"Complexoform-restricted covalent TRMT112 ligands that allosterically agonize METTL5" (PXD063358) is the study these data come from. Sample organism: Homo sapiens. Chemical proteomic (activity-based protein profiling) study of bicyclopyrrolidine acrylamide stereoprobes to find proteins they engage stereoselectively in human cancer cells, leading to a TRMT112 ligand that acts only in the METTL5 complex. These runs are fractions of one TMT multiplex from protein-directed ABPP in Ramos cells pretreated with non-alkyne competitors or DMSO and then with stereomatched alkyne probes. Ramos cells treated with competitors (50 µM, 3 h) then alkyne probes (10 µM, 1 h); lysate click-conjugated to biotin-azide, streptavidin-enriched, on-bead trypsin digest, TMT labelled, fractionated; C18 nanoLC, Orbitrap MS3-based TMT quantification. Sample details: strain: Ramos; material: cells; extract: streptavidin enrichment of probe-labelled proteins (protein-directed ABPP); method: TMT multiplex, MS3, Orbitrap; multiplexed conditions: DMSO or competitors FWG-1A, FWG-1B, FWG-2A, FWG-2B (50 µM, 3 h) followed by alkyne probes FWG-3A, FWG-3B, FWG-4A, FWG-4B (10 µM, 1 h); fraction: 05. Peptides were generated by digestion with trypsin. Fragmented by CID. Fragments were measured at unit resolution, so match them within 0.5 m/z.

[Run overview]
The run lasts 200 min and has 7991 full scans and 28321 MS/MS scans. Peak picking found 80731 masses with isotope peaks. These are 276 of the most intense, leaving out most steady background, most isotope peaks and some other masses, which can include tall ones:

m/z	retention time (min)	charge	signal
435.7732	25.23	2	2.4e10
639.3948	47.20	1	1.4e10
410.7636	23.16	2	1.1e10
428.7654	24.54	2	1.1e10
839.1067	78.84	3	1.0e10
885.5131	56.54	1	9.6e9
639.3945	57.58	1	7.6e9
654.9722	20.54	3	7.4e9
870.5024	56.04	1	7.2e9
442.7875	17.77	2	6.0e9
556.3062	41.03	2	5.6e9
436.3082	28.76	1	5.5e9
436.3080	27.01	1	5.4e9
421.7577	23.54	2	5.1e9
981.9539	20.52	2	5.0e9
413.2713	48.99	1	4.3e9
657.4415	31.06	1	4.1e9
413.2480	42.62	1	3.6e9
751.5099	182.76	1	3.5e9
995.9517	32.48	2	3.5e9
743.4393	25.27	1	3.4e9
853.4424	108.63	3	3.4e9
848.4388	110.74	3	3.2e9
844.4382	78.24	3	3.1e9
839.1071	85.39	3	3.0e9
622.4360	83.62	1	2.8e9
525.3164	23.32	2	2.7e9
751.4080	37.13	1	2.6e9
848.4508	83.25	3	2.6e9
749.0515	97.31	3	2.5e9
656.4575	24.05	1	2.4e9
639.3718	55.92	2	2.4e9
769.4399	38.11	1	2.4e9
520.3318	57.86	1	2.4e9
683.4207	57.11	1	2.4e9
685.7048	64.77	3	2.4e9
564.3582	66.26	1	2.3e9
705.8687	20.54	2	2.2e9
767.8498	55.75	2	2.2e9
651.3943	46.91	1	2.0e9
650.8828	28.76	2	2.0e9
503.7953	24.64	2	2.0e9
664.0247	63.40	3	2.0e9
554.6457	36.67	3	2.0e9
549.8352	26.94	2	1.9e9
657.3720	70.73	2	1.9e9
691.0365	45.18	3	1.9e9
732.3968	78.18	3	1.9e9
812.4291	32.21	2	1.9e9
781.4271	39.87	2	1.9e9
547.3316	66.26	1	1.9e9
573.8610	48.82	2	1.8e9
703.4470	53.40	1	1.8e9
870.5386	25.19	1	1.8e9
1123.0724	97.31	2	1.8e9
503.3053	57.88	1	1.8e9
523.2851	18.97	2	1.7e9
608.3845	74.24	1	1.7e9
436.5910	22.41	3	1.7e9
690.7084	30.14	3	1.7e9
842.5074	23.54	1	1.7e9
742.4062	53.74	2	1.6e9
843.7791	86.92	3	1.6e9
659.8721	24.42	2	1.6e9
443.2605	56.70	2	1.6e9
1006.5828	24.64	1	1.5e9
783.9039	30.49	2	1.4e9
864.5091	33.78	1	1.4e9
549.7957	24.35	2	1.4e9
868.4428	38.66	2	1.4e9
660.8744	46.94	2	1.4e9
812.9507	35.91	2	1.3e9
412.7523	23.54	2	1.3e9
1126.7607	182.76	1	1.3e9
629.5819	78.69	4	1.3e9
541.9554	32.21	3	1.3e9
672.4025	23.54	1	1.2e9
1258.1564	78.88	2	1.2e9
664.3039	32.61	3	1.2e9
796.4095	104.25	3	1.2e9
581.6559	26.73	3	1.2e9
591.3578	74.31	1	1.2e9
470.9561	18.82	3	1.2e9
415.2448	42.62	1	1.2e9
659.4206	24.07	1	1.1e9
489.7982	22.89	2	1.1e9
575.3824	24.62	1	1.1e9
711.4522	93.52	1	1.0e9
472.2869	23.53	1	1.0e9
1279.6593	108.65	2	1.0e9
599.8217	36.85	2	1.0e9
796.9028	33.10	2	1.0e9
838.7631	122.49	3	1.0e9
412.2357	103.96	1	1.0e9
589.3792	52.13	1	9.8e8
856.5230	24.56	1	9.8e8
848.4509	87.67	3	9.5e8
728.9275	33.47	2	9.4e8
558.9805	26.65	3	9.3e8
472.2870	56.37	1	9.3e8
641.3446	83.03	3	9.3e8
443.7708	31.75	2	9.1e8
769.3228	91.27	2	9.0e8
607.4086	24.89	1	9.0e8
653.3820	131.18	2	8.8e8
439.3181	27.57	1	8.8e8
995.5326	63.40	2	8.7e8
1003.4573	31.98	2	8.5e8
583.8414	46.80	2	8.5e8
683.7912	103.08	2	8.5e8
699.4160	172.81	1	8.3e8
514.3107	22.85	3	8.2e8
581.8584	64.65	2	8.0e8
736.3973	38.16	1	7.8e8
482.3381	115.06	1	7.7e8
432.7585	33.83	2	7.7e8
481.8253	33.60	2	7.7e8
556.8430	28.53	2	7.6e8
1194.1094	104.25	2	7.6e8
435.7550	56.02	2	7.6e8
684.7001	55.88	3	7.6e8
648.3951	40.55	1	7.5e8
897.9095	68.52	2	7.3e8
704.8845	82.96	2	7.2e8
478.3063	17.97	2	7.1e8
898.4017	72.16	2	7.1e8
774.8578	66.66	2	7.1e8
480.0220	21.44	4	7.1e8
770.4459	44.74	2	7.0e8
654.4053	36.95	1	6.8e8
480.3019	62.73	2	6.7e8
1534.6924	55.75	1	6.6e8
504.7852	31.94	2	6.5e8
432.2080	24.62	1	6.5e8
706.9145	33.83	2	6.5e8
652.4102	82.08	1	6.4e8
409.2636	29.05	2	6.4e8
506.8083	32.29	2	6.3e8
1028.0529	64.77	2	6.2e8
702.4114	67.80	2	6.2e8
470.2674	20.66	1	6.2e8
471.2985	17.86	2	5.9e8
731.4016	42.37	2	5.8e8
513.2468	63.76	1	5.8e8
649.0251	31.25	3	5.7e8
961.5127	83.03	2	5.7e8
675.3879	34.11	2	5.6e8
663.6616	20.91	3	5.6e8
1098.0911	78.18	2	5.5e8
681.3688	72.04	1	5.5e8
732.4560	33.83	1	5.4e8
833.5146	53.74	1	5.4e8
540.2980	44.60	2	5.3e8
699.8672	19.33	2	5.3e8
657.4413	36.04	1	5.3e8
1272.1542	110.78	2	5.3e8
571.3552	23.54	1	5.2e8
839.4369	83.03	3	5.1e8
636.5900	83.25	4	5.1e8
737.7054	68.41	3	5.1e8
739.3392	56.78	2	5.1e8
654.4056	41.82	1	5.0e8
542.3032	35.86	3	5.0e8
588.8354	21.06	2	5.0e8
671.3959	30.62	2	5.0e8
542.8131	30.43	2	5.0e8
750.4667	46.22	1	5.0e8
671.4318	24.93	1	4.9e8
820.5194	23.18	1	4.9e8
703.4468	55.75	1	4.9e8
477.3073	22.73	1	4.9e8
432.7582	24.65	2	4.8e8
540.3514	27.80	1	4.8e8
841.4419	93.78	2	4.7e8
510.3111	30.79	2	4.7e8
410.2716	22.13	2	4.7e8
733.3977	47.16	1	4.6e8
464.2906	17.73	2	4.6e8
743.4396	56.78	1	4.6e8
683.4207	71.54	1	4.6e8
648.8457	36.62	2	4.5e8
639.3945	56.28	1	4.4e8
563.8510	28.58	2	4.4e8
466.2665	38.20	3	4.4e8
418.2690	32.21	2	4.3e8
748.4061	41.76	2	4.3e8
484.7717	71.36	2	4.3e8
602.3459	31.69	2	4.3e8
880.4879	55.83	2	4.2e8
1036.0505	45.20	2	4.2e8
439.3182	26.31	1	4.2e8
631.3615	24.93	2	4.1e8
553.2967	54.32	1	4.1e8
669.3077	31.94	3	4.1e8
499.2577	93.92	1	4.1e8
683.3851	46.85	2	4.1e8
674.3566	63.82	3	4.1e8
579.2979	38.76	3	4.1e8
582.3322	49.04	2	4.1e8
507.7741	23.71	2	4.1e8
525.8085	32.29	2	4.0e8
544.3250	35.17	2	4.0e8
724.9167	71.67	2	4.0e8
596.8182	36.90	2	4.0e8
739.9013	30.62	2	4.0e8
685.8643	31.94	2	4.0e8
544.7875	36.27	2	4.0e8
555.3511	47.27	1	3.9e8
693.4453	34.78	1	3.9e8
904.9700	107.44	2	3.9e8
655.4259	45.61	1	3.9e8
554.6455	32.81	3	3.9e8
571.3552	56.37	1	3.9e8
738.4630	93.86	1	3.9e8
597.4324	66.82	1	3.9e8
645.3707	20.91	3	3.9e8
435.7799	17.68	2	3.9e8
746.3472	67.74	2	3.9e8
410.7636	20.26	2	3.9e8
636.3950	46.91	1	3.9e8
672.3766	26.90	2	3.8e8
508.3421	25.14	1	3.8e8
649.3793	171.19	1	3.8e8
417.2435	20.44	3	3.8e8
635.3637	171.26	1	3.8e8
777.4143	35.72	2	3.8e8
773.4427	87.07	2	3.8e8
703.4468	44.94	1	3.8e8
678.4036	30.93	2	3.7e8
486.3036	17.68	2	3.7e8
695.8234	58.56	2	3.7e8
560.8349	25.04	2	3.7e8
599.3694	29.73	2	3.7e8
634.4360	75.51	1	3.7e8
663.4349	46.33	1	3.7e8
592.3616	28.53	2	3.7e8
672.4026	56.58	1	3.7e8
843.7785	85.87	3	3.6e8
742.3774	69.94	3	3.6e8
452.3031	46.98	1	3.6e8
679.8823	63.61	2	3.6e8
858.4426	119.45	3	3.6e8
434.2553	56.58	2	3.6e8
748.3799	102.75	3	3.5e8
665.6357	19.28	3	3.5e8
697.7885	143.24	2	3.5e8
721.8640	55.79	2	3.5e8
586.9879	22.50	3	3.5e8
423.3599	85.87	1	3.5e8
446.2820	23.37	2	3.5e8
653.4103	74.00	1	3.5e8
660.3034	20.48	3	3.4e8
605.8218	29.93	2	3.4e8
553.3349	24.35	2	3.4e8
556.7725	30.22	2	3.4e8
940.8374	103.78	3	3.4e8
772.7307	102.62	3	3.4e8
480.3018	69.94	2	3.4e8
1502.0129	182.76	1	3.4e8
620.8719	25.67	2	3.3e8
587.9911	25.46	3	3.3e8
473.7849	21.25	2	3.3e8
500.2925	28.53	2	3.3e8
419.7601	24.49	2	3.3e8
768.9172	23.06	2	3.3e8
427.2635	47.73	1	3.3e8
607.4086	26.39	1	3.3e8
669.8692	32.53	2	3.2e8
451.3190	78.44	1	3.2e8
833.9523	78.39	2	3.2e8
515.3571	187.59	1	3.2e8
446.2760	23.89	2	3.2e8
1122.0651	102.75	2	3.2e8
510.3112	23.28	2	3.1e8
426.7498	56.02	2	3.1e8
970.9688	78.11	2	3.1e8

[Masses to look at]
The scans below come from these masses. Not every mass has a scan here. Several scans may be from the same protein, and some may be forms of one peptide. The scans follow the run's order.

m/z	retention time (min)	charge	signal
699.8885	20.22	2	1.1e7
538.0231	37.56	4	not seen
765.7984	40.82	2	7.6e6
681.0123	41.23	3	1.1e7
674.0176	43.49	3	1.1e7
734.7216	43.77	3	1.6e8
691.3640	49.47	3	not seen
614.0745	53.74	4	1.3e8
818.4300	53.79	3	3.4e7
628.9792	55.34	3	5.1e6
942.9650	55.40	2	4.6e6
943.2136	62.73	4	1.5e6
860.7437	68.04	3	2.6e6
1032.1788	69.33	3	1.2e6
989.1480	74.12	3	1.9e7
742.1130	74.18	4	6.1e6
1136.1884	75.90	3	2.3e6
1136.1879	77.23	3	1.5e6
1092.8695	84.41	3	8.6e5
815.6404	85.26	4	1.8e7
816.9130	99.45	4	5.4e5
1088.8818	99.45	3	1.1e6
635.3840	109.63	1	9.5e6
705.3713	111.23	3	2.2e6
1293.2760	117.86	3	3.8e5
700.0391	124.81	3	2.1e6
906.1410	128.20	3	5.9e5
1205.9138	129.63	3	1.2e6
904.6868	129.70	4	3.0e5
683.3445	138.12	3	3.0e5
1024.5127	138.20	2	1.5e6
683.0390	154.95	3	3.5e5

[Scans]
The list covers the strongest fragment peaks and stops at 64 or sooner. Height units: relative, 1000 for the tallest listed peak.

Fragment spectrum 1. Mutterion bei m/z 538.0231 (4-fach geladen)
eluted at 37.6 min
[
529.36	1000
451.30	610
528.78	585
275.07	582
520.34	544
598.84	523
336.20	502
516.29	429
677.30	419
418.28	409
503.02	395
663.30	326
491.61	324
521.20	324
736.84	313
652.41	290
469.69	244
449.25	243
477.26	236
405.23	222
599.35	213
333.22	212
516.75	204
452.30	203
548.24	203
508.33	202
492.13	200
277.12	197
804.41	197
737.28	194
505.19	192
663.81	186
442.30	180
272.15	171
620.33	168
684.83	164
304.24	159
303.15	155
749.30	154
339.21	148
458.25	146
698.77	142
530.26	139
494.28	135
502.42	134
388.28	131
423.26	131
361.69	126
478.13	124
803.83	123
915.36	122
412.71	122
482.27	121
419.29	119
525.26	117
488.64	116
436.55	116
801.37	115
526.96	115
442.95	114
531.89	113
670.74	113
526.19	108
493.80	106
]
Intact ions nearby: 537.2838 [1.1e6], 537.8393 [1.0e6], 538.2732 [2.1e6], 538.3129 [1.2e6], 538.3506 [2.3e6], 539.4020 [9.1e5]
Shortlist: {"HTPLVEFEEEESDK[TMTpro]R": 0.99}
Fragment matches: 336.20 b3; 339.21 b6++; 412.71 b7++; 449.25 b4; 477.26 b8++; 491.61 y9+++; 548.24 b5; 598.84 y7++; 663.30 y8++; 670.74 b11++; 677.30 b6; 736.84 y9++; 801.37 y10++

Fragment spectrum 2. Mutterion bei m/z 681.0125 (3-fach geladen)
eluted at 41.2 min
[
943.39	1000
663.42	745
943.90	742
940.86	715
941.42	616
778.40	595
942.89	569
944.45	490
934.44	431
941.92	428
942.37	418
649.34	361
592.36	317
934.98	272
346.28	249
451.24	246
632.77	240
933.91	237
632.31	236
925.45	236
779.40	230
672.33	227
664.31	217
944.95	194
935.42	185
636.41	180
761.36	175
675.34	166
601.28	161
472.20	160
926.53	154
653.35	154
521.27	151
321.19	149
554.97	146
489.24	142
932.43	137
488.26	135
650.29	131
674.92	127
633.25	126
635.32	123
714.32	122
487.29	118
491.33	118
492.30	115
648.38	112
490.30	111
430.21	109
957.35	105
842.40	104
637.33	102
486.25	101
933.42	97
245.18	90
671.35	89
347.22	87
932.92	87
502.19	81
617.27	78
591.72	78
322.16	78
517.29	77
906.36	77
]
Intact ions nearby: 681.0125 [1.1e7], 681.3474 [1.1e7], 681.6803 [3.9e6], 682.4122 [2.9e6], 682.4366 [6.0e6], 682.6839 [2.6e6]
Shortlist: {"[TMTpro]-SEQEFQEQLESARR": 0.99}
Fragment matches: 430.21 y7++; 489.24 y4; 521.27 b2; 591.72 b7++; 601.28 y5-NH3; 632.31 y10++ or b3-NH3; 649.34 b3; 650.29 b3 isotope; 675.34 precursor-H2O+++; 761.36 b4-NH3 or y12++; 778.40 b4; 779.40 b4 isotope; 925.45 b5; 926.53 b5 isotope; 934.44 b13++

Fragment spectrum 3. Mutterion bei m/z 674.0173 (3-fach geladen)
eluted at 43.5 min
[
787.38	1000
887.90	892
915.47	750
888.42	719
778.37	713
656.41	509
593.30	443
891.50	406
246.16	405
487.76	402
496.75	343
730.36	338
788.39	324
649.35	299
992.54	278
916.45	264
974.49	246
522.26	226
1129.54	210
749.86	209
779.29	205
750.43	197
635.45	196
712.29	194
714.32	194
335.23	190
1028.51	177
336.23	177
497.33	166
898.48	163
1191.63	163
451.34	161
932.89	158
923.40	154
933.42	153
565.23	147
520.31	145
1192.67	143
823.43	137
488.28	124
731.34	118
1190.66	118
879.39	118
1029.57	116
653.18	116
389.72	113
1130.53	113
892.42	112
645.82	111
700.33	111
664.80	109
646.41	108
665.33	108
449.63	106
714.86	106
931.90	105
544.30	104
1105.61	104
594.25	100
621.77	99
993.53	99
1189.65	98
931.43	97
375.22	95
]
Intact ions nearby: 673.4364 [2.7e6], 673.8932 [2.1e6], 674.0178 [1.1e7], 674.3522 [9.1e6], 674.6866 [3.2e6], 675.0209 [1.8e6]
Shortlist: {"[TMTpro]-SQEEITLQGHAFEAR": 0.99}
Fragment matches: 246.16 y2; 375.22 y3; 496.75 b6++; 520.31 b2; 522.26 y4; 565.23 y10++; 593.30 y5; 594.25 y5 isotope; 621.77 y11++; 645.82 b9++; 649.35 b3; 714.32 b10++; 730.36 y6; 731.34 y6 isotope; 749.86 b11++; 778.37 b4; 779.29 b4 isotope; 787.38 y7; 788.39 y7 isotope; 823.43 b12++; 887.90 b13++; 891.50 b5; 892.42 b5 isotope; 915.47 y8; 916.45 y8 isotope; 923.40 b14++; 974.49 b6-H2O; 992.54 b6; 993.53 b6 isotope; 1028.51 y9; 1029.57 y9 isotope; 1105.61 b7; 1129.54 y10; 1130.53 y10 isotope

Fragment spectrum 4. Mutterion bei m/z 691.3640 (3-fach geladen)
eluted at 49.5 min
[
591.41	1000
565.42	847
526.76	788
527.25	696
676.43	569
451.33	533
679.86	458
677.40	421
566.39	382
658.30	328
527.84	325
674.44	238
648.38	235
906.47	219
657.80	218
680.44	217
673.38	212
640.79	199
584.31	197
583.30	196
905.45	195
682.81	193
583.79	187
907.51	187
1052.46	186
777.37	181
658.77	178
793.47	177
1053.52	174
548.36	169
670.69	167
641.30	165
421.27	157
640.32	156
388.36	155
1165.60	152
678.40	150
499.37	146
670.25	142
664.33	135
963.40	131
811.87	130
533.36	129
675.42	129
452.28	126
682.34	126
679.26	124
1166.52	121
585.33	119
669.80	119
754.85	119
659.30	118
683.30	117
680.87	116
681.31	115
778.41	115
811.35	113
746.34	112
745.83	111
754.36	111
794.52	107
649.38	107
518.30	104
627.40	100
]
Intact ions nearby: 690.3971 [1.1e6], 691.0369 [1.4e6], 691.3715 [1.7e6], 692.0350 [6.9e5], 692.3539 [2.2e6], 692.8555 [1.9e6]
Shortlist: {"[TMTpro]-EVDEQM[Oxidation]LNVQ[Deamidated]NK[TMTpro]": 0.55, "[TMTpro]-EVDEQM[Oxidation]LNVQN[Deamidated]K[TMTpro]": 0.25, "[TMTpro]-EVDEQM[Oxidation]LN[Deamidated]VQNK[TMTpro]": 0.15}
Fragment matches (top candidate): 451.33 y1; 452.28 y1 isotope; 526.76 b6++; 533.36 b2; 548.36 y2-NH3; 565.42 y2; 566.39 y2 isotope; 583.30 b7++; 584.31 y7++; 640.79 b8++; 648.38 b3 or y8++; 676.43 y3-H2O; 754.85 b10++; 777.37 b4; 778.41 b4 isotope; 793.47 y4; 794.52 y4 isotope; 905.45 b5; 907.51 y5; 1052.46 b6; 1165.60 b7; 1166.52 b7 isotope

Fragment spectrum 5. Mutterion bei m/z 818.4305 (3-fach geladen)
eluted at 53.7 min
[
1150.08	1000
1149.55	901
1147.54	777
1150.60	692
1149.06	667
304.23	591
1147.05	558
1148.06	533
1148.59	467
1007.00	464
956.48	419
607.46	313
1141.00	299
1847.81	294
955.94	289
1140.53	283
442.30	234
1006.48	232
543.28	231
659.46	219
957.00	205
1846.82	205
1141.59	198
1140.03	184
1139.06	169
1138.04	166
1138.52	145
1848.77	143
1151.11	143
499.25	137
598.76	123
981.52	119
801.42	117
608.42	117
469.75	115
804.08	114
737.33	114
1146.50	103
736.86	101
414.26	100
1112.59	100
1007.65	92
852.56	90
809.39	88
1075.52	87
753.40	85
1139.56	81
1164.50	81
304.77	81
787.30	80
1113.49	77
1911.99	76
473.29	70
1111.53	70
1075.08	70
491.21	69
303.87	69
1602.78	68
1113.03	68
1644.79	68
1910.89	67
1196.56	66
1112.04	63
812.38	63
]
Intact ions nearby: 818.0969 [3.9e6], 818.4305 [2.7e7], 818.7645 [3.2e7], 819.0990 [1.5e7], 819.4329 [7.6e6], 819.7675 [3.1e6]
Relative to scan 1, this peptide measures about 304.21 Da heavier. Shared peaks include that scan's y7++, y9++ and y10++. Moved by the same mass, divided by the ion's charge: that scan's b4 to 753.40, b5 to 852.56, b6 to 981.52, b6++ to 491.21.
Shortlist: {"[TMTpro]-HTPLVEFEEEESDK[TMTpro]R": 0.99}
Fragment matches: 304.23 y2++; 414.26 a1; 442.30 b1; 469.75 y5++; 491.21 b6++; 543.28 b2; 598.76 y7++; 607.46 y2; 608.42 y2 isotope; 737.33 y9++; 753.40 b4; 801.42 y10++; 809.39 y4; 812.38 precursor-H2O+++; 852.56 b5; 956.48 y13++; 981.52 b6; 1007.00 y14++; 1140.53 b14++; 1196.56 y7; 1644.79 b11; 1846.82 b13; 1910.89 y13; 1911.99 y13 isotope

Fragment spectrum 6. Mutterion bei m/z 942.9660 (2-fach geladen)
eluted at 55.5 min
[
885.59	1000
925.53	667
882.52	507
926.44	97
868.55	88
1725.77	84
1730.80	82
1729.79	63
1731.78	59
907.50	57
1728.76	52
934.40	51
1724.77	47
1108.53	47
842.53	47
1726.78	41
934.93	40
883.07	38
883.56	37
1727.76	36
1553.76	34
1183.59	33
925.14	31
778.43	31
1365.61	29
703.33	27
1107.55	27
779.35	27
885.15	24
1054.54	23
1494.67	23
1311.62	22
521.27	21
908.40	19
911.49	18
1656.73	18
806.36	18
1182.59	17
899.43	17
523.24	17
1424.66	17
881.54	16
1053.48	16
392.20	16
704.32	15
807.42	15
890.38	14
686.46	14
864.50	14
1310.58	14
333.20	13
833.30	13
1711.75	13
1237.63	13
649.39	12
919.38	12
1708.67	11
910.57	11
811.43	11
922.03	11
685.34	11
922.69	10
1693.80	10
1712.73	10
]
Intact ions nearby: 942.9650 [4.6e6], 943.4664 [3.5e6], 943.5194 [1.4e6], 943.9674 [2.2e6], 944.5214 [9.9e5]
Compared with scan 2, this peptide measures about 156.10 Da lighter. Shared peaks include that scan's b2, b4 and b5.
Shortlist: {"[TMTpro]-SEQEFQEQLESAR": 0.99}
Fragment matches: 521.27 b2; 703.33 y6; 704.32 y6 isotope; 778.43 b4; 907.50 b5-H2O; 925.53 b5; 926.44 b5 isotope; 1107.55 y9

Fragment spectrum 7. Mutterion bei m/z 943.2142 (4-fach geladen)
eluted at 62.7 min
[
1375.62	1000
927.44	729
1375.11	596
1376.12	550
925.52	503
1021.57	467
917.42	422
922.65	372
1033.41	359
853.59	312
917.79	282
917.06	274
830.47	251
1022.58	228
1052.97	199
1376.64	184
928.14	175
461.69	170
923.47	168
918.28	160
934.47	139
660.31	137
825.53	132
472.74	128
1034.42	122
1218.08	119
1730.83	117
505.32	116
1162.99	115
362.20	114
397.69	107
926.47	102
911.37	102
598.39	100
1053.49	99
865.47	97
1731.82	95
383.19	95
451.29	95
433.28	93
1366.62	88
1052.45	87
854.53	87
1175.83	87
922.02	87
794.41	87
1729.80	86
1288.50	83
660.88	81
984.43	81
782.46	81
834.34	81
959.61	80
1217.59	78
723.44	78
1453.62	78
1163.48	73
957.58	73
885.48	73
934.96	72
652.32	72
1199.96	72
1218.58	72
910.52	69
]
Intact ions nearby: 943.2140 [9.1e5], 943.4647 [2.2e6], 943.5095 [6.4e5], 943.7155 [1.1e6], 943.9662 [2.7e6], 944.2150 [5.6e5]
Shortlist: {"[TMTpro]-SIM[Oxidation]AAAGVPVVEGYHGEDQSDQC[Trioxidation]LK[TMTpro]EHAR": 0.75}
Fragment matches: 383.19 y3; 433.28 b6++; 472.74 y5++; 505.32 b2; 652.32 b3; 723.44 b4; 794.41 b5; 865.47 b6; 917.42 y21+++; 922.65 b7; 923.47 b7 isotope; 927.44 y5-NH3; 984.43 y14++; 1021.57 b8; 1022.58 b8 isotope; 1052.45 b18++; 1162.99 y17++; 1175.83 b27+++; 1218.08 b21++; 1375.62 y21++; 1453.62 y23++

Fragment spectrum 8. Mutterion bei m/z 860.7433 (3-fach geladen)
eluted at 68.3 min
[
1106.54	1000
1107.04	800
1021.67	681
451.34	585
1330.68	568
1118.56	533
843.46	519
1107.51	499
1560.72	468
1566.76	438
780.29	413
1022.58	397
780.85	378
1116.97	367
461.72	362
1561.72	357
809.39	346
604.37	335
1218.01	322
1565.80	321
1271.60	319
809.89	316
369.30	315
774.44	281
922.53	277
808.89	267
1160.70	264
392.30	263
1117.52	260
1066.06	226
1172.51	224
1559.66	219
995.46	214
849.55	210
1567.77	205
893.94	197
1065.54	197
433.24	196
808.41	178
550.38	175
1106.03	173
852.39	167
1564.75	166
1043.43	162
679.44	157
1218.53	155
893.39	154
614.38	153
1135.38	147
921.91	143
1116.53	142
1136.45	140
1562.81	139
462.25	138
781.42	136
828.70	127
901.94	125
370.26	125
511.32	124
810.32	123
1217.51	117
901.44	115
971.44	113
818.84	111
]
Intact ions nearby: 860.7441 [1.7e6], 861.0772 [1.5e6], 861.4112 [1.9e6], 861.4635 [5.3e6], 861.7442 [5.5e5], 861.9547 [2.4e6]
Shortlist: {"[TMTpro]-SIM[Oxidation]AAAGVPVVEGYHGEDQSDQ": 0.90}
Fragment matches: 392.30 b1; 780.29 y14++; 849.55 y16-H2O++; 893.94 y17++; 901.94 b15++; 922.53 b7; 995.46 b17++; 1021.67 b8; 1022.58 b8 isotope; 1116.97 b19++; 1117.52 y10-H2O; 1118.56 b9; 1135.38 y10; 1218.01 b21++; 1559.66 y14

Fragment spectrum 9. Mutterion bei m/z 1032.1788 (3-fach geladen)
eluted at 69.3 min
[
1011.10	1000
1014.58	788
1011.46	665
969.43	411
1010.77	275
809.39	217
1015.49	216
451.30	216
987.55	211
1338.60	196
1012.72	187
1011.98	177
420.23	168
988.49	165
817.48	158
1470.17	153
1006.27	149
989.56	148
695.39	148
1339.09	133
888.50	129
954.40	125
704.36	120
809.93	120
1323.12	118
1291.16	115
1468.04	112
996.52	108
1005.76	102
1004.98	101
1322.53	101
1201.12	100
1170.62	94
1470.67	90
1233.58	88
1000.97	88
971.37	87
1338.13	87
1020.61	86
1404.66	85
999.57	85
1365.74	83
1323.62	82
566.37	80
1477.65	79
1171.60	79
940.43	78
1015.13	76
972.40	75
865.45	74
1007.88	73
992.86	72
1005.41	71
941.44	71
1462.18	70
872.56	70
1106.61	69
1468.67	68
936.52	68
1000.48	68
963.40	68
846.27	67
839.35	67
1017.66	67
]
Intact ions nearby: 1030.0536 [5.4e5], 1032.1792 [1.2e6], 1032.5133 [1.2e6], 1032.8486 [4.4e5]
Shortlist: {"[TMTpro]-N[Deamidated]NVAIAVTYNHDGSYSM[Oxidation]QIEDK[TMTpro]": 0.80, "[TMTpro]-NN[Deamidated]VAIAVTYNHDGSYSM[Oxidation]QIEDK[TMTpro]": 0.15}
Fragment matches (top candidate): 420.23 b1; 451.30 y1; 566.37 y2; 695.39 y3; 704.36 b4; 809.39 b12++; 817.48 b5; 865.45 y12++; 872.56 b14-H2O++; 888.50 b6; 936.52 y5; 969.43 b7-H2O; 987.55 b7; 988.49 b7 isotope; 1170.62 y7; 1171.60 y7 isotope; 1233.58 b9-H2O; 1322.53 b21++; 1338.60 y21++; 1365.74 b10; 1477.65 y10

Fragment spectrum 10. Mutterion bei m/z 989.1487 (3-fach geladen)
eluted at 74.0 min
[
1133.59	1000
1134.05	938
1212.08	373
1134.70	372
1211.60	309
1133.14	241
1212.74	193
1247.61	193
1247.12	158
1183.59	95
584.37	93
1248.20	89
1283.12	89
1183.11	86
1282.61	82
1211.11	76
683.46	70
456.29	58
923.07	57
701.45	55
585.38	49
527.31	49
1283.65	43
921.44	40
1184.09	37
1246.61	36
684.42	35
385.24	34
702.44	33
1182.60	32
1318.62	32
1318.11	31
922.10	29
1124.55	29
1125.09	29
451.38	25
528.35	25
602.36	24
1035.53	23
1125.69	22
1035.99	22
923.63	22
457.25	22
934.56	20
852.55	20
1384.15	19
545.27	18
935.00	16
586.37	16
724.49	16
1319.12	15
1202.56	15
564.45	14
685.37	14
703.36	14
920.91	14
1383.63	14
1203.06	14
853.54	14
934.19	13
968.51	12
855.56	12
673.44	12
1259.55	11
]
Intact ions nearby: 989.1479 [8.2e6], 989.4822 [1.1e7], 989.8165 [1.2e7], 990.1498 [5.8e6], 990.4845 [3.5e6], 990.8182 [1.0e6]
Shortlist: {"SIMAAAGVPVVEGYHGEDQSDQC[Carbamidomethyl]LK[TMTpro]": 0.90}
Fragment matches: 1133.14 y17++; 1282.61 y21++; 1318.11 y22++

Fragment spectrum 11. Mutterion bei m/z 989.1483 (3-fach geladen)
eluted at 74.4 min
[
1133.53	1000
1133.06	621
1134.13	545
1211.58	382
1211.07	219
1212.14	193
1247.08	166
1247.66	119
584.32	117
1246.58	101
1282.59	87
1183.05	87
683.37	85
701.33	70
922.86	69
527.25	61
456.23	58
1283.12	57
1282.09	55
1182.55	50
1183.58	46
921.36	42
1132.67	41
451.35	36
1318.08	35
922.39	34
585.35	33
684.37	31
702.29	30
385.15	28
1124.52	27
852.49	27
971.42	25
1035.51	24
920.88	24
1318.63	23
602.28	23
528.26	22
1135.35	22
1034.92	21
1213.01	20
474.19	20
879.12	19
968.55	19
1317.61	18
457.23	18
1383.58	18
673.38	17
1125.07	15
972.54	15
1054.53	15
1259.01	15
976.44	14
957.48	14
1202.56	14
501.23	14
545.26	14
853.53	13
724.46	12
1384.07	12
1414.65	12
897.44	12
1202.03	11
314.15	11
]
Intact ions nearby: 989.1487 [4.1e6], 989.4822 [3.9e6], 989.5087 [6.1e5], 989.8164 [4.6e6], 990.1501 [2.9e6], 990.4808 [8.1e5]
Shortlist: {"SIMAAAGVPVVEGYHGEDQSDQC[Carbamidomethyl]LK[TMTpro]": 0.99}
Fragment matches: 385.15 b4-H2O; 451.35 y1; 456.23 b5-H2O; 457.23 b5-H2O isotope; 527.25 b6-H2O; 528.26 b6-H2O isotope; 584.32 b7-H2O; 585.35 b7-H2O isotope; 602.28 b7; 683.37 b8-H2O; 684.37 b8-H2O isotope; 701.33 b8; 702.29 b8 isotope; 852.49 y4; 853.53 y4 isotope; 920.88 y13++; 1034.92 y15++; 1133.53 y17++; 1183.05 y18++; 1211.58 y19++; 1247.08 y20++; 1282.59 y21++

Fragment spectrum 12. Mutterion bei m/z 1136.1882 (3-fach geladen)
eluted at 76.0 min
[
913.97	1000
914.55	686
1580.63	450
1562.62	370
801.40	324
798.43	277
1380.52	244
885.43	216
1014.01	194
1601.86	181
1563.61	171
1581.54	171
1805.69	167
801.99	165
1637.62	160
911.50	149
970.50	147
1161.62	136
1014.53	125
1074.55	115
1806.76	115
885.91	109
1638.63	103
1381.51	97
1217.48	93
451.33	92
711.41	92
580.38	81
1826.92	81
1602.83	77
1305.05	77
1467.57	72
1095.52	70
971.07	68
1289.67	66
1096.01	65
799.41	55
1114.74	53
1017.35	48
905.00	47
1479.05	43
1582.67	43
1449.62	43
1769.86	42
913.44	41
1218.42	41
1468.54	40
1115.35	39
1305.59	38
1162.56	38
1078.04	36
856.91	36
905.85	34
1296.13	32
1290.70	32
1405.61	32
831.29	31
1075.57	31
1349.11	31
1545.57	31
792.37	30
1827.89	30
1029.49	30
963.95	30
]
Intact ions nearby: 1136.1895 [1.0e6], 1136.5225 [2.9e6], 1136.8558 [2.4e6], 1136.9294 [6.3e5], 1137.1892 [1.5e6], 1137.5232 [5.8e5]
Shortlist: {"NSMHVDM[Oxidation]ADEAYSIGPAPSQQSYLSMEK[TMTpro]": 0.50, "NSM[Oxidation]HVDMADEAYSIGPAPSQQSYLSMEK[TMTpro]": 0.45}
Fragment matches (top candidate): 451.33 y1; 580.38 y2; 711.41 y3; 798.43 y4; 799.41 y4 isotope; 801.40 y11++; 831.29 b7; 885.43 y13++; 905.00 y14-H2O++; 911.50 y5; 913.97 y14++; 970.50 y15++; 1014.01 y16++; 1017.35 b9; 1074.55 y6; 1075.57 y6 isotope; 1095.52 y17++; 1161.62 y7; 1162.56 y7 isotope; 1217.48 b11; 1218.42 b11 isotope; 1289.67 y8; 1290.70 y8 isotope; 1296.13 b24-H2O++; 1305.05 b24++; 1380.52 b12; 1381.51 b12 isotope; 1449.62 b13-H2O; 1467.57 b13; 1468.54 b13 isotope; 1562.62 b14-H2O; 1563.61 b14-H2O isotope; 1580.63 b14; 1581.54 b14 isotope; 1601.86 y11; 1602.83 y11 isotope; 1637.62 b15; 1638.63 b15 isotope; 1769.86 y13; 1805.69 b17; 1806.76 b17 isotope; 1826.92 y14; 1827.89 y14 isotope

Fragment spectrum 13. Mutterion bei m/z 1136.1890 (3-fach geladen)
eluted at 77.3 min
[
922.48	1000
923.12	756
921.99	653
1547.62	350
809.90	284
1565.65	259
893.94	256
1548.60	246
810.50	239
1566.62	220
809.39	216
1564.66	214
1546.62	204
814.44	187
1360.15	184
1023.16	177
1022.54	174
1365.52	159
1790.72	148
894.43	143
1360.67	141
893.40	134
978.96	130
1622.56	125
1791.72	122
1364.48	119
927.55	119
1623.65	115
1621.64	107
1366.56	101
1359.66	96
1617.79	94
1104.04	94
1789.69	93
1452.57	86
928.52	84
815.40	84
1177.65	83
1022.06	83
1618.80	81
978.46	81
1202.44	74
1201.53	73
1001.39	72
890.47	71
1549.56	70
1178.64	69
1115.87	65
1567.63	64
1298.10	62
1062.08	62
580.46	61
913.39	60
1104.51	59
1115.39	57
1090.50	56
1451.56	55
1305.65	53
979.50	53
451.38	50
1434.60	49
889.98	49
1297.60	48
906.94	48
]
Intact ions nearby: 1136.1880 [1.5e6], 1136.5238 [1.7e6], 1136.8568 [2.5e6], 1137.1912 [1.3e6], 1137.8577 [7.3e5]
Shortlist: {"NSMHVDMADEAYSIGPAPSQQSYLSM[Oxidation]EK[TMTpro]": 0.99}
Fragment matches: 451.38 y1; 580.46 y2; 809.39 y11++; 814.44 y4; 893.40 y13++; 921.99 y14++; 927.55 y5; 928.52 y5 isotope; 978.46 y15++ or b19-H2O++; 1001.39 b9; 1022.06 y16++; 1090.50 y6; 1104.04 y17++; 1115.87 b21++; 1177.65 y7; 1178.64 y7 isotope; 1201.53 b11; 1305.65 y8; 1364.48 b12; 1434.60 b13-NH3; 1451.56 b13; 1546.62 b14-H2O; 1564.66 b14; 1565.65 b14 isotope; 1617.79 y11; 1618.80 y11 isotope; 1621.64 b15; 1622.56 b15 isotope; 1789.69 b17

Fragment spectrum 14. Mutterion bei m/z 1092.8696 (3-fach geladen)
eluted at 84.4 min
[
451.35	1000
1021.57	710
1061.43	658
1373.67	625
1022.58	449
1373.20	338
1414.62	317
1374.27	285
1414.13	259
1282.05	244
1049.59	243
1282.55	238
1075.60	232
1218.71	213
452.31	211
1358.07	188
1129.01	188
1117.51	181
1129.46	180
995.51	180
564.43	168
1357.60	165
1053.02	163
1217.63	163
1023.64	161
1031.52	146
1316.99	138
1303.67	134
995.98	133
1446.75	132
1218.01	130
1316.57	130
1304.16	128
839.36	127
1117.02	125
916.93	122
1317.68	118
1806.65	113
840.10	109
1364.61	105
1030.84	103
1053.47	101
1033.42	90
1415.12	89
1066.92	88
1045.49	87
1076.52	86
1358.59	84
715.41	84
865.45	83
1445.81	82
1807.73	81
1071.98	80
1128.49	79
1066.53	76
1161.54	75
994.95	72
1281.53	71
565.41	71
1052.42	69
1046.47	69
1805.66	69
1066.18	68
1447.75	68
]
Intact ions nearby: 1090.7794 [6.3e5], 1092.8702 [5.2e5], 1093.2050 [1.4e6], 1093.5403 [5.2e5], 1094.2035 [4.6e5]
Shortlist: {"[TMTpro]-SIM[Oxidation]AAAGVPVVEGYHGEDQSDQC[Trioxidation]LK[TMTpro]": 0.40}
Fragment matches: 451.35 y1; 452.31 y1 isotope; 564.43 y2; 565.41 y2 isotope; 715.41 y3; 865.45 b6; 995.51 b17++; 1021.57 b8; 1022.58 b8 isotope; 1030.84 y15++; 1045.49 y6; 1046.47 y6 isotope; 1053.02 b18++; 1117.02 b19++; 1129.01 y17++; 1217.63 b10 or b21++; 1282.05 b22++; 1304.16 y22-H2O++; 1316.57 b11; 1357.60 b23++; 1414.13 b24++; 1445.81 b12

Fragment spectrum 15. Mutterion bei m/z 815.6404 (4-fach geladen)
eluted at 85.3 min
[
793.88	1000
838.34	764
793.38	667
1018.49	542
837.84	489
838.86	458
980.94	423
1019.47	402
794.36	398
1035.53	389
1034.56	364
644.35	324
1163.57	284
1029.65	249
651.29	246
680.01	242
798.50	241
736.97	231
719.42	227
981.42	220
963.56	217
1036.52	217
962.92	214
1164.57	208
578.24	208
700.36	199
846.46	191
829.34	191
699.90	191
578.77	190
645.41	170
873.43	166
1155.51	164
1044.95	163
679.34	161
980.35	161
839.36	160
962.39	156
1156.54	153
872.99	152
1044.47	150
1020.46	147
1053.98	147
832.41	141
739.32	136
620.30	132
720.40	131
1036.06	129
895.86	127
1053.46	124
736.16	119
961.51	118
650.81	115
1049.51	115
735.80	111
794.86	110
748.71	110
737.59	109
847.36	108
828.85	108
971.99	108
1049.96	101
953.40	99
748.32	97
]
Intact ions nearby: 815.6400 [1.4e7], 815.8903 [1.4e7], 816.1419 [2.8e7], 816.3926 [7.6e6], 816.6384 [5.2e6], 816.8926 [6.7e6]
Shortlist: {"[TMTpro]-WEVISDEHGIDPTGTYHGDSDLQLDR": 0.99}
Fragment matches: 620.30 b2; 644.35 y5; 645.41 y5 isotope; 679.34 b9++; 719.42 b3; 720.40 b3 isotope; 793.88 b11++; 832.41 b4; 838.34 y15++; 846.46 y7; 847.36 y7 isotope; 961.51 y8; 980.94 y18++; 1018.49 y9; 1019.47 y9 isotope; 1034.56 b6; 1155.51 y10; 1163.57 b7; 1164.57 b7 isotope

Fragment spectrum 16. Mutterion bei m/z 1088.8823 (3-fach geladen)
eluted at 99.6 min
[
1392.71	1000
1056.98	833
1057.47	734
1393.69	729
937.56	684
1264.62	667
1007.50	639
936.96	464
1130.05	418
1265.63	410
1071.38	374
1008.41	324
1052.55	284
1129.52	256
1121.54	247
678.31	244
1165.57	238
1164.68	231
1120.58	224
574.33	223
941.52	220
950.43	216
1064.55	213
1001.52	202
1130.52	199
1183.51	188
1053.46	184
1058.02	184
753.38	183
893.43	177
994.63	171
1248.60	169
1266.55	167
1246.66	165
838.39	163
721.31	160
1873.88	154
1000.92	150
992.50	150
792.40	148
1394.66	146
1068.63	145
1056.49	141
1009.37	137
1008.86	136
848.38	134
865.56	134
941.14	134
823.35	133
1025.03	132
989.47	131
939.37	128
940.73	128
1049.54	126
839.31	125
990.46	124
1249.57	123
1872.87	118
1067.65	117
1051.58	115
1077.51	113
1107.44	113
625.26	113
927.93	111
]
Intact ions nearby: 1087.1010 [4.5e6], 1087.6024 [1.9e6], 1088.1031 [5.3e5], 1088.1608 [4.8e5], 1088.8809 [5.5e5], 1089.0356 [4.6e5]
Shortlist: {"[TMTpro]-GAASEQSETVQPGDEILQLGGTAM[Oxidation]QGLTR": 0.90}
Fragment matches: 574.33 y5; 721.31 y6; 792.40 y7; 848.38 b6; 893.43 y8; 927.93 y18-H2O++; 936.96 y18++; 950.43 y9; 989.47 y10-H2O; 1000.92 y19++; 1007.50 y10; 1008.41 y10 isotope; 1008.86 b17++; 1064.55 b8; 1120.58 y11; 1130.05 b19++; 1165.57 b9 or y22++; 1246.66 b10-H2O; 1248.60 y12; 1249.57 y12 isotope; 1264.62 b10; 1265.63 b10 isotope; 1392.71 b11; 1393.69 b11 isotope; 1872.87 y18; 1873.88 y18 isotope

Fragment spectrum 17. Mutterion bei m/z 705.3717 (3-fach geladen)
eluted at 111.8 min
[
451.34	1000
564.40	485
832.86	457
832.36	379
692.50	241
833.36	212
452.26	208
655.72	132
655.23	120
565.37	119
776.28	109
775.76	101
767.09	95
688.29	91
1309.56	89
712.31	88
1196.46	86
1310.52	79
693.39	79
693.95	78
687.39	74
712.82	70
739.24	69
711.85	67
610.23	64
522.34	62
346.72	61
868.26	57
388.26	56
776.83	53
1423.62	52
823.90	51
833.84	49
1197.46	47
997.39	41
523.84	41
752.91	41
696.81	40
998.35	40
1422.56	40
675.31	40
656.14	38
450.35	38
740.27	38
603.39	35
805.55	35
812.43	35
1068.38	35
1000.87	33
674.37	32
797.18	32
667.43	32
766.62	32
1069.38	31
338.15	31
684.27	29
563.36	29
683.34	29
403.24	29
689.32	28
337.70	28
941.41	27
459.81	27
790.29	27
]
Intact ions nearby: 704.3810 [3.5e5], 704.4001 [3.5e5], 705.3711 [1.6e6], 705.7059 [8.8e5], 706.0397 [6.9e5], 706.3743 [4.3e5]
Shortlist: {"VDM[Oxidation]TFEEEAQLLQLK[TMTpro]": 0.99}
Fragment matches: 346.72 y3++; 403.24 y4++; 451.34 y1; 452.26 y1 isotope; 459.81 y5++; 523.84 y6++; 564.40 y2; 565.37 y2 isotope; 610.23 b5; 655.72 b11++; 688.29 y9++; 692.50 y3; 693.39 y3 isotope; 712.31 b12++; 739.24 b6; 740.27 b6 isotope; 752.91 y10++; 767.09 b13-H2O++; 776.28 b13++; 805.55 y4; 832.86 b14++; 868.26 b7; 997.39 b8; 1068.38 b9; 1196.46 b10; 1197.46 b10 isotope; 1309.56 b11; 1310.52 b11 isotope; 1422.56 b12

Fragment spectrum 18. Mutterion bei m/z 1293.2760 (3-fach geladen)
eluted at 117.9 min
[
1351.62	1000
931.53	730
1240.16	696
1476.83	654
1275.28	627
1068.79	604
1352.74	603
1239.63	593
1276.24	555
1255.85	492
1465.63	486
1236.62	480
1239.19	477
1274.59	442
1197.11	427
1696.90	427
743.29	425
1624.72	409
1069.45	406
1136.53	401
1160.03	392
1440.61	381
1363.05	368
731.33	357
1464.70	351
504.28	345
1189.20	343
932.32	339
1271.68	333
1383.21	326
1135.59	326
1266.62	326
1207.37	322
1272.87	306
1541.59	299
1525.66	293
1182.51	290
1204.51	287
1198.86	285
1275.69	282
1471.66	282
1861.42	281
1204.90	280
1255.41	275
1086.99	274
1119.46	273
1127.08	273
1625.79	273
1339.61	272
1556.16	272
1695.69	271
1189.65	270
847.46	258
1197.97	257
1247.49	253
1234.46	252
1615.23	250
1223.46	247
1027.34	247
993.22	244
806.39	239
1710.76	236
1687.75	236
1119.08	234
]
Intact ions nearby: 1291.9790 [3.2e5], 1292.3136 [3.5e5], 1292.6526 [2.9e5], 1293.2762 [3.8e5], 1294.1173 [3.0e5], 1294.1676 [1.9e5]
Shortlist: {"[TMTpro]-EGASPTSSSNEDSAANGSAETSALDTGFSLNLSELR isolated at M+1": 0.80, "[TMTpro]-EGASPTSSSNEDSAAN[Deamidated]GSAETSALDTGFSLNLSELR": 0.05}
Fragment matches (top candidate): 504.28 y4; 731.33 y6; 847.46 b6; 931.53 y8; 1119.08 b21-H2O++; 1127.08 y22++; 1135.59 y10; 1204.51 b10-H2O; 1207.37 b23++; 1236.62 y11; 1351.62 y12 or b11; 1464.70 y13; 1525.66 a13; 1615.23 y32++; 1624.72 b14; 1625.79 b14 isotope; 1687.75 b32++; 1695.69 b15

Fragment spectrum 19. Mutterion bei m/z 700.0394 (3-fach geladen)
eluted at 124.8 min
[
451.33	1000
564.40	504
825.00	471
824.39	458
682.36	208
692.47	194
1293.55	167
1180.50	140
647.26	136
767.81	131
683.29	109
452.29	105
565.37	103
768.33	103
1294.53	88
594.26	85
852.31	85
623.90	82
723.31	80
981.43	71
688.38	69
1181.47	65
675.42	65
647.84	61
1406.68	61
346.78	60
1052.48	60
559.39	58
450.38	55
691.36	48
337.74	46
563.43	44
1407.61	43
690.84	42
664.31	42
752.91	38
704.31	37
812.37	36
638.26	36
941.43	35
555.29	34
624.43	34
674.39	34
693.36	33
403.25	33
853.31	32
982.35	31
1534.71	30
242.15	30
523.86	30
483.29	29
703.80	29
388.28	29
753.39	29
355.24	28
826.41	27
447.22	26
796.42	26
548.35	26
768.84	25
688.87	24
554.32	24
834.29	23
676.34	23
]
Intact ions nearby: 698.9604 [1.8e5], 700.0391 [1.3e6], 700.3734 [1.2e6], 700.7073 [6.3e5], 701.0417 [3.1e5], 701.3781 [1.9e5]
Against scan 17, this peptide measures about 16.00 Da lighter. The peaks in common include scan 17's y1, y2, y3, y3++, y4++, y6++, y9++ and y10++. Moved by the same mass: scan 17's b5 to 594.26, b6 to 723.31, b7 to 852.31, b8 to 981.43, b9 to 1052.48.
Shortlist: {"VDMTFEEEAQLLQLK[TMTpro]": 0.99}
Fragment matches: 346.78 y3++; 403.25 y4++; 447.22 b4; 451.33 y1; 452.29 y1 isotope; 523.86 y6++; 559.39 y7++; 564.40 y2; 565.37 y2 isotope; 594.26 b5; 623.90 y8++; 638.26 b11-H2O++; 647.26 b11++; 675.42 y3-NH3; 676.34 y3-NH3 isotope; 688.38 y9++; 692.47 y3; 693.36 y3 isotope; 703.80 b12++; 723.31 b6; 752.91 y10++; 767.81 b13++; 824.39 b14++; 826.41 y11++; 834.29 b7-H2O; 852.31 b7; 853.31 b7 isotope; 981.43 b8; 982.35 b8 isotope; 1052.48 b9; 1180.50 b10; 1181.47 b10 isotope; 1293.55 b11; 1294.53 b11 isotope; 1406.68 b12; 1407.61 b12 isotope; 1534.71 b13

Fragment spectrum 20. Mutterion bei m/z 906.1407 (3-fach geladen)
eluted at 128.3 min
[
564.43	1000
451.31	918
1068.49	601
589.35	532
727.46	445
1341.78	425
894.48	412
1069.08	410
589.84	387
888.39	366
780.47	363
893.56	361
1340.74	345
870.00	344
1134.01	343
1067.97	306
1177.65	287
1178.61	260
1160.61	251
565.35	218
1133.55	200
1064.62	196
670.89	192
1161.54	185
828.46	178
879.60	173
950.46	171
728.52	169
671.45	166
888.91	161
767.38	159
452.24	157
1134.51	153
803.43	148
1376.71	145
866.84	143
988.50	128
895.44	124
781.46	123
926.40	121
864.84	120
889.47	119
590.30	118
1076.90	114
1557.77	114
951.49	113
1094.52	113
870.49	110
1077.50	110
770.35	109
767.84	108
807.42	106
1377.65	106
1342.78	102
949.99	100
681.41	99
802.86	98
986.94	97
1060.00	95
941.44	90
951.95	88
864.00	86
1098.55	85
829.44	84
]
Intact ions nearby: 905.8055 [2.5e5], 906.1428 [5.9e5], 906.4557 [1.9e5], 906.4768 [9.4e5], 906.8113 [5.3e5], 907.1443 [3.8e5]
Shortlist: {"[TMTpro]-TFQVLGNLYSEGDC[Carbamidomethyl]TYLK[TMTpro]": 0.99}
Fragment matches: 451.31 y1; 452.24 y1 isotope; 564.43 y2; 565.35 y2 isotope; 589.35 b8++; 670.89 b9++; 681.41 b3; 727.46 y3; 728.52 y3 isotope; 770.35 y10++; 780.47 b4; 781.46 b4 isotope; 807.42 b12++; 828.46 y4; 829.44 y4 isotope; 864.84 b13++; 893.56 b5; 950.46 b6; 951.49 b6 isotope; 988.50 y5; 1064.62 b7; 1067.97 b16-H2O++; 1076.90 b16++; 1134.01 b17++; 1160.61 y7; 1161.54 y7 isotope; 1177.65 b8; 1178.61 b8 isotope; 1340.74 b9; 1376.71 y9; 1377.65 y9 isotope

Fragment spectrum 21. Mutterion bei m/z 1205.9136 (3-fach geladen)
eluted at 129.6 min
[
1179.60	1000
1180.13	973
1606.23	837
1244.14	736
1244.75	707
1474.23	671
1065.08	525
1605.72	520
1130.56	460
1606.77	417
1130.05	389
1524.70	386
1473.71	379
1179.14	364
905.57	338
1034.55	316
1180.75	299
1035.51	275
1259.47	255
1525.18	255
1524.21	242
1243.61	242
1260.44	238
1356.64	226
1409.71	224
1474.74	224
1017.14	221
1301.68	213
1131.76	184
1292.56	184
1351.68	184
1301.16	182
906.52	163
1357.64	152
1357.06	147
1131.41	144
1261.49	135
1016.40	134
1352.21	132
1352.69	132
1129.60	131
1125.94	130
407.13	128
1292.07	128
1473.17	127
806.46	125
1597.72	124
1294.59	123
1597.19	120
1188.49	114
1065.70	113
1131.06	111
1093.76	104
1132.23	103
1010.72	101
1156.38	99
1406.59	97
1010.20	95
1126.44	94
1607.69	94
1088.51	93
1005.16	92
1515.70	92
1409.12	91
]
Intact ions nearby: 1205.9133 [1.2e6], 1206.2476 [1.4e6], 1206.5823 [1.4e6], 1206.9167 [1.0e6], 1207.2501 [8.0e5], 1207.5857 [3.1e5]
Shortlist: {"[TMTpro]-VSDTVVEPYNATLSVHQLVENTDETYC[Carbamidomethyl]ID": 0.99}
Fragment matches: 407.13 y3; 806.46 b5; 905.57 b6; 906.52 b6 isotope; 1016.40 y8; 1034.55 b7; 1130.05 b18++; 1130.56 y9; 1179.60 b19++; 1244.14 b20++; 1259.47 y10; 1260.44 y10 isotope; 1294.59 b9; 1301.16 b21++; 1351.68 b22++; 1409.12 b23++; 1473.71 b24++; 1524.21 b25++; 1597.72 y28-H2O++; 1605.72 b26++

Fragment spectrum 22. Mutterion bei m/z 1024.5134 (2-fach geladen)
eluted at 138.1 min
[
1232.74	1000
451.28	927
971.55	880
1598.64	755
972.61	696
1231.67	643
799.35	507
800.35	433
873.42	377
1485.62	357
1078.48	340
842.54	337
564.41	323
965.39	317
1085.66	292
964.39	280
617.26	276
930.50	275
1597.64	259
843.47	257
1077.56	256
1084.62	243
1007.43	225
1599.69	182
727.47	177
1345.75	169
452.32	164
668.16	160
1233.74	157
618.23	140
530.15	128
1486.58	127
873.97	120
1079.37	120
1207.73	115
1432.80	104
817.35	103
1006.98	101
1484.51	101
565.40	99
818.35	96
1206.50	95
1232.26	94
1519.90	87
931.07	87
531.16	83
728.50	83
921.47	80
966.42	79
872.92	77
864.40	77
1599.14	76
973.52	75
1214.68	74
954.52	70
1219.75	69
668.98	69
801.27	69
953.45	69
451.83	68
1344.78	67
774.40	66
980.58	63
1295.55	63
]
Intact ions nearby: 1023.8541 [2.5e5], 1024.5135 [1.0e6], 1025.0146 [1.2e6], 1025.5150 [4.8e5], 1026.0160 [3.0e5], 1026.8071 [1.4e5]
Shortlist: {"[Acetyl]-M[Oxidation]NPESSIFIEDYLK[TMTpro]": 0.99}
Fragment matches: 451.28 y1; 530.15 b4; 564.41 y2; 565.40 y2 isotope; 617.26 b5; 618.23 b5 isotope; 727.47 y3; 728.50 y3 isotope; 799.35 b7-H2O; 817.35 b7; 842.54 y4; 873.42 y12++; 953.45 y5-H2O; 954.52 y5-NH3; 964.39 b8; 971.55 y5; 972.61 y5 isotope; 1077.56 b9; 1084.62 y6; 1206.50 b10; 1214.68 y7-NH3; 1231.67 y7; 1344.78 y8; 1484.51 b12; 1597.64 b13

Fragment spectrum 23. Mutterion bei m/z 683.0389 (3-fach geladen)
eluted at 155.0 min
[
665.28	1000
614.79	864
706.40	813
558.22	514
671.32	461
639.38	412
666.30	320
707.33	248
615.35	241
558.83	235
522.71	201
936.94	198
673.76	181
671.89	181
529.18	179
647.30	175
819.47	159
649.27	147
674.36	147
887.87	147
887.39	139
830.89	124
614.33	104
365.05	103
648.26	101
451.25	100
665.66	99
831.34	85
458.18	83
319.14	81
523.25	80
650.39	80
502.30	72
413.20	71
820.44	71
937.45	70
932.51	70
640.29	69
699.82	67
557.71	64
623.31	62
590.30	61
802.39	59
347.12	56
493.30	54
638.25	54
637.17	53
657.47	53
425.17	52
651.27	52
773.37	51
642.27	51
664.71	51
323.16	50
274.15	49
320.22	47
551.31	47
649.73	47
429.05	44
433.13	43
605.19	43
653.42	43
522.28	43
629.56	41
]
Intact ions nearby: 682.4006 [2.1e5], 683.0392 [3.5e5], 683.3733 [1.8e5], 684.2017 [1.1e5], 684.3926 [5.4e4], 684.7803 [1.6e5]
Shortlist: {"[TMTpro]-EPAAEIEALLGM[Oxidation]DLVR": 0.99}
Fragment matches: 274.15 y2; 558.22 b8++; 614.79 b9++; 649.27 y5; 671.32 b10++; 706.40 y6; 707.33 y6 isotope; 819.47 y7; 820.44 y7 isotope; 830.89 b13++; 887.87 b14++; 932.51 y8; 936.94 b15++

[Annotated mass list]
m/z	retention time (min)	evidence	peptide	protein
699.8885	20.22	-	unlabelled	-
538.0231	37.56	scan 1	HTPLVEFEEEESDK[TMTpro]R	MCCC1
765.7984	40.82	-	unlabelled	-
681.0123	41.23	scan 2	[TMTpro]-SEQEFQEQLESARR	MCCC1
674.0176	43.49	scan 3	[TMTpro]-SQEEITLQGHAFEAR	MCCC1
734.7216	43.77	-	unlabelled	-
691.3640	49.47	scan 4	[TMTpro]-EVDEQM[Oxidation]LNVQ[Deamidated]NK[TMTpro] (site uncertain)	TUBB (or a close relative)
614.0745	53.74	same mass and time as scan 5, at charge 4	[TMTpro]-HTPLVEFEEEESDK[TMTpro]R	MCCC1
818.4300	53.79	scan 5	[TMTpro]-HTPLVEFEEEESDK[TMTpro]R	MCCC1
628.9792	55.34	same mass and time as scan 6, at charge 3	[TMTpro]-SEQEFQEQLESAR	MCCC1
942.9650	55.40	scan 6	[TMTpro]-SEQEFQEQLESAR	MCCC1
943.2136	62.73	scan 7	[TMTpro]-SIM[Oxidation]AAAGVPVVEGYHGEDQSDQC[Trioxidation]LK[TMTpro]EHAR (uncertain)	MCCC1, if the peptide is right
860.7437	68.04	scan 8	[TMTpro]-SIM[Oxidation]AAAGVPVVEGYHGEDQSDQ	MCCC1
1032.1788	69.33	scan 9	[TMTpro]-N[Deamidated]NVAIAVTYNHDGSYSM[Oxidation]QIEDK[TMTpro] (site uncertain)	MCCC1
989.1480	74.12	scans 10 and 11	SIMAAAGVPVVEGYHGEDQSDQC[Carbamidomethyl]LK[TMTpro]	MCCC1
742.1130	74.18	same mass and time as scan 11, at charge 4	SIMAAAGVPVVEGYHGEDQSDQC[Carbamidomethyl]LK[TMTpro]	MCCC1
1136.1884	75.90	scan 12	NSMHVDM[Oxidation]ADEAYSIGPAPSQQSYLSMEK[TMTpro] (site uncertain)	MCCC1
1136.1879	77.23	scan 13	NSMHVDMADEAYSIGPAPSQQSYLSM[Oxidation]EK[TMTpro]	MCCC1
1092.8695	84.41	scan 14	[TMTpro]-SIM[Oxidation]AAAGVPVVEGYHGEDQSDQC[Trioxidation]LK[TMTpro] (only a guess)	MCCC1, if the peptide is right
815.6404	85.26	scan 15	[TMTpro]-WEVISDEHGIDPTGTYHGDSDLQLDR	TUBB
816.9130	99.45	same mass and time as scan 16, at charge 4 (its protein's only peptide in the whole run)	[TMTpro]-GAASEQSETVQPGDEILQLGGTAM[Oxidation]QGLTR	IL16 (rests on one peptide)
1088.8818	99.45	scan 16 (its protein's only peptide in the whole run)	[TMTpro]-GAASEQSETVQPGDEILQLGGTAM[Oxidation]QGLTR	IL16 (rests on one peptide)
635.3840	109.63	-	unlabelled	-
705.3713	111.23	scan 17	VDM[Oxidation]TFEEEAQLLQLK[TMTpro]	FKBP8
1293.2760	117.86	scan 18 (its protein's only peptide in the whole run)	[TMTpro]-EGASPTSSSNEDSAANGSAETSALDTGFSLNLSELR isolated at M+1 (uncertain)	IL16 (rests on one peptide)
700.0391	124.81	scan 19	VDMTFEEEAQLLQLK[TMTpro]	FKBP8
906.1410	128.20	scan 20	[TMTpro]-TFQVLGNLYSEGDC[Carbamidomethyl]TYLK[TMTpro]	MCCC1
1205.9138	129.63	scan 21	[TMTpro]-VSDTVVEPYNATLSVHQLVENTDETYC[Carbamidomethyl]ID	TUBB (or a close relative)
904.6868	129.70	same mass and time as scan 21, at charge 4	[TMTpro]-VSDTVVEPYNATLSVHQLVENTDETYC[Carbamidomethyl]ID	TUBB (or a close relative)
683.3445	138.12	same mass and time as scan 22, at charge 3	[Acetyl]-M[Oxidation]NPESSIFIEDYLK[TMTpro]	APOL2
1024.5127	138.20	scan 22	[Acetyl]-M[Oxidation]NPESSIFIEDYLK[TMTpro]	APOL2
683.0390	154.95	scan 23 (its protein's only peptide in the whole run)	[TMTpro]-EPAAEIEALLGM[Oxidation]DLVR	SCRN1 (rests on one peptide)

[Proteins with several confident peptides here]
- Scans 1, 2, 3, 5, 6, 8, 9, 10, 11, 12, 13 and 20: 9 peptides of Methylcrotonoyl-CoA carboxylase subunit alpha, mitochondrial (MCCC1, Q96RQ3). These scans cover residues 85-112, 168-192, 220-233, 371-385, 560-599 and 708-722 of its 725 residues. Scans 7 and 14 may belong here too.
- Scans 4, 15 and 21: 3 peptides of Tubulin beta chain (TUBB, P07437). These scans cover residues 21-46, 175-203 and 325-336 of its 444 residues. 2 of the peptides could also come from a close relative.
- Scans 16 and 18: 2 peptides of Pro-interleukin-16 (IL16, Q14005). These scans cover residues 1020-1055 and 1269-1297 of its 1332 residues.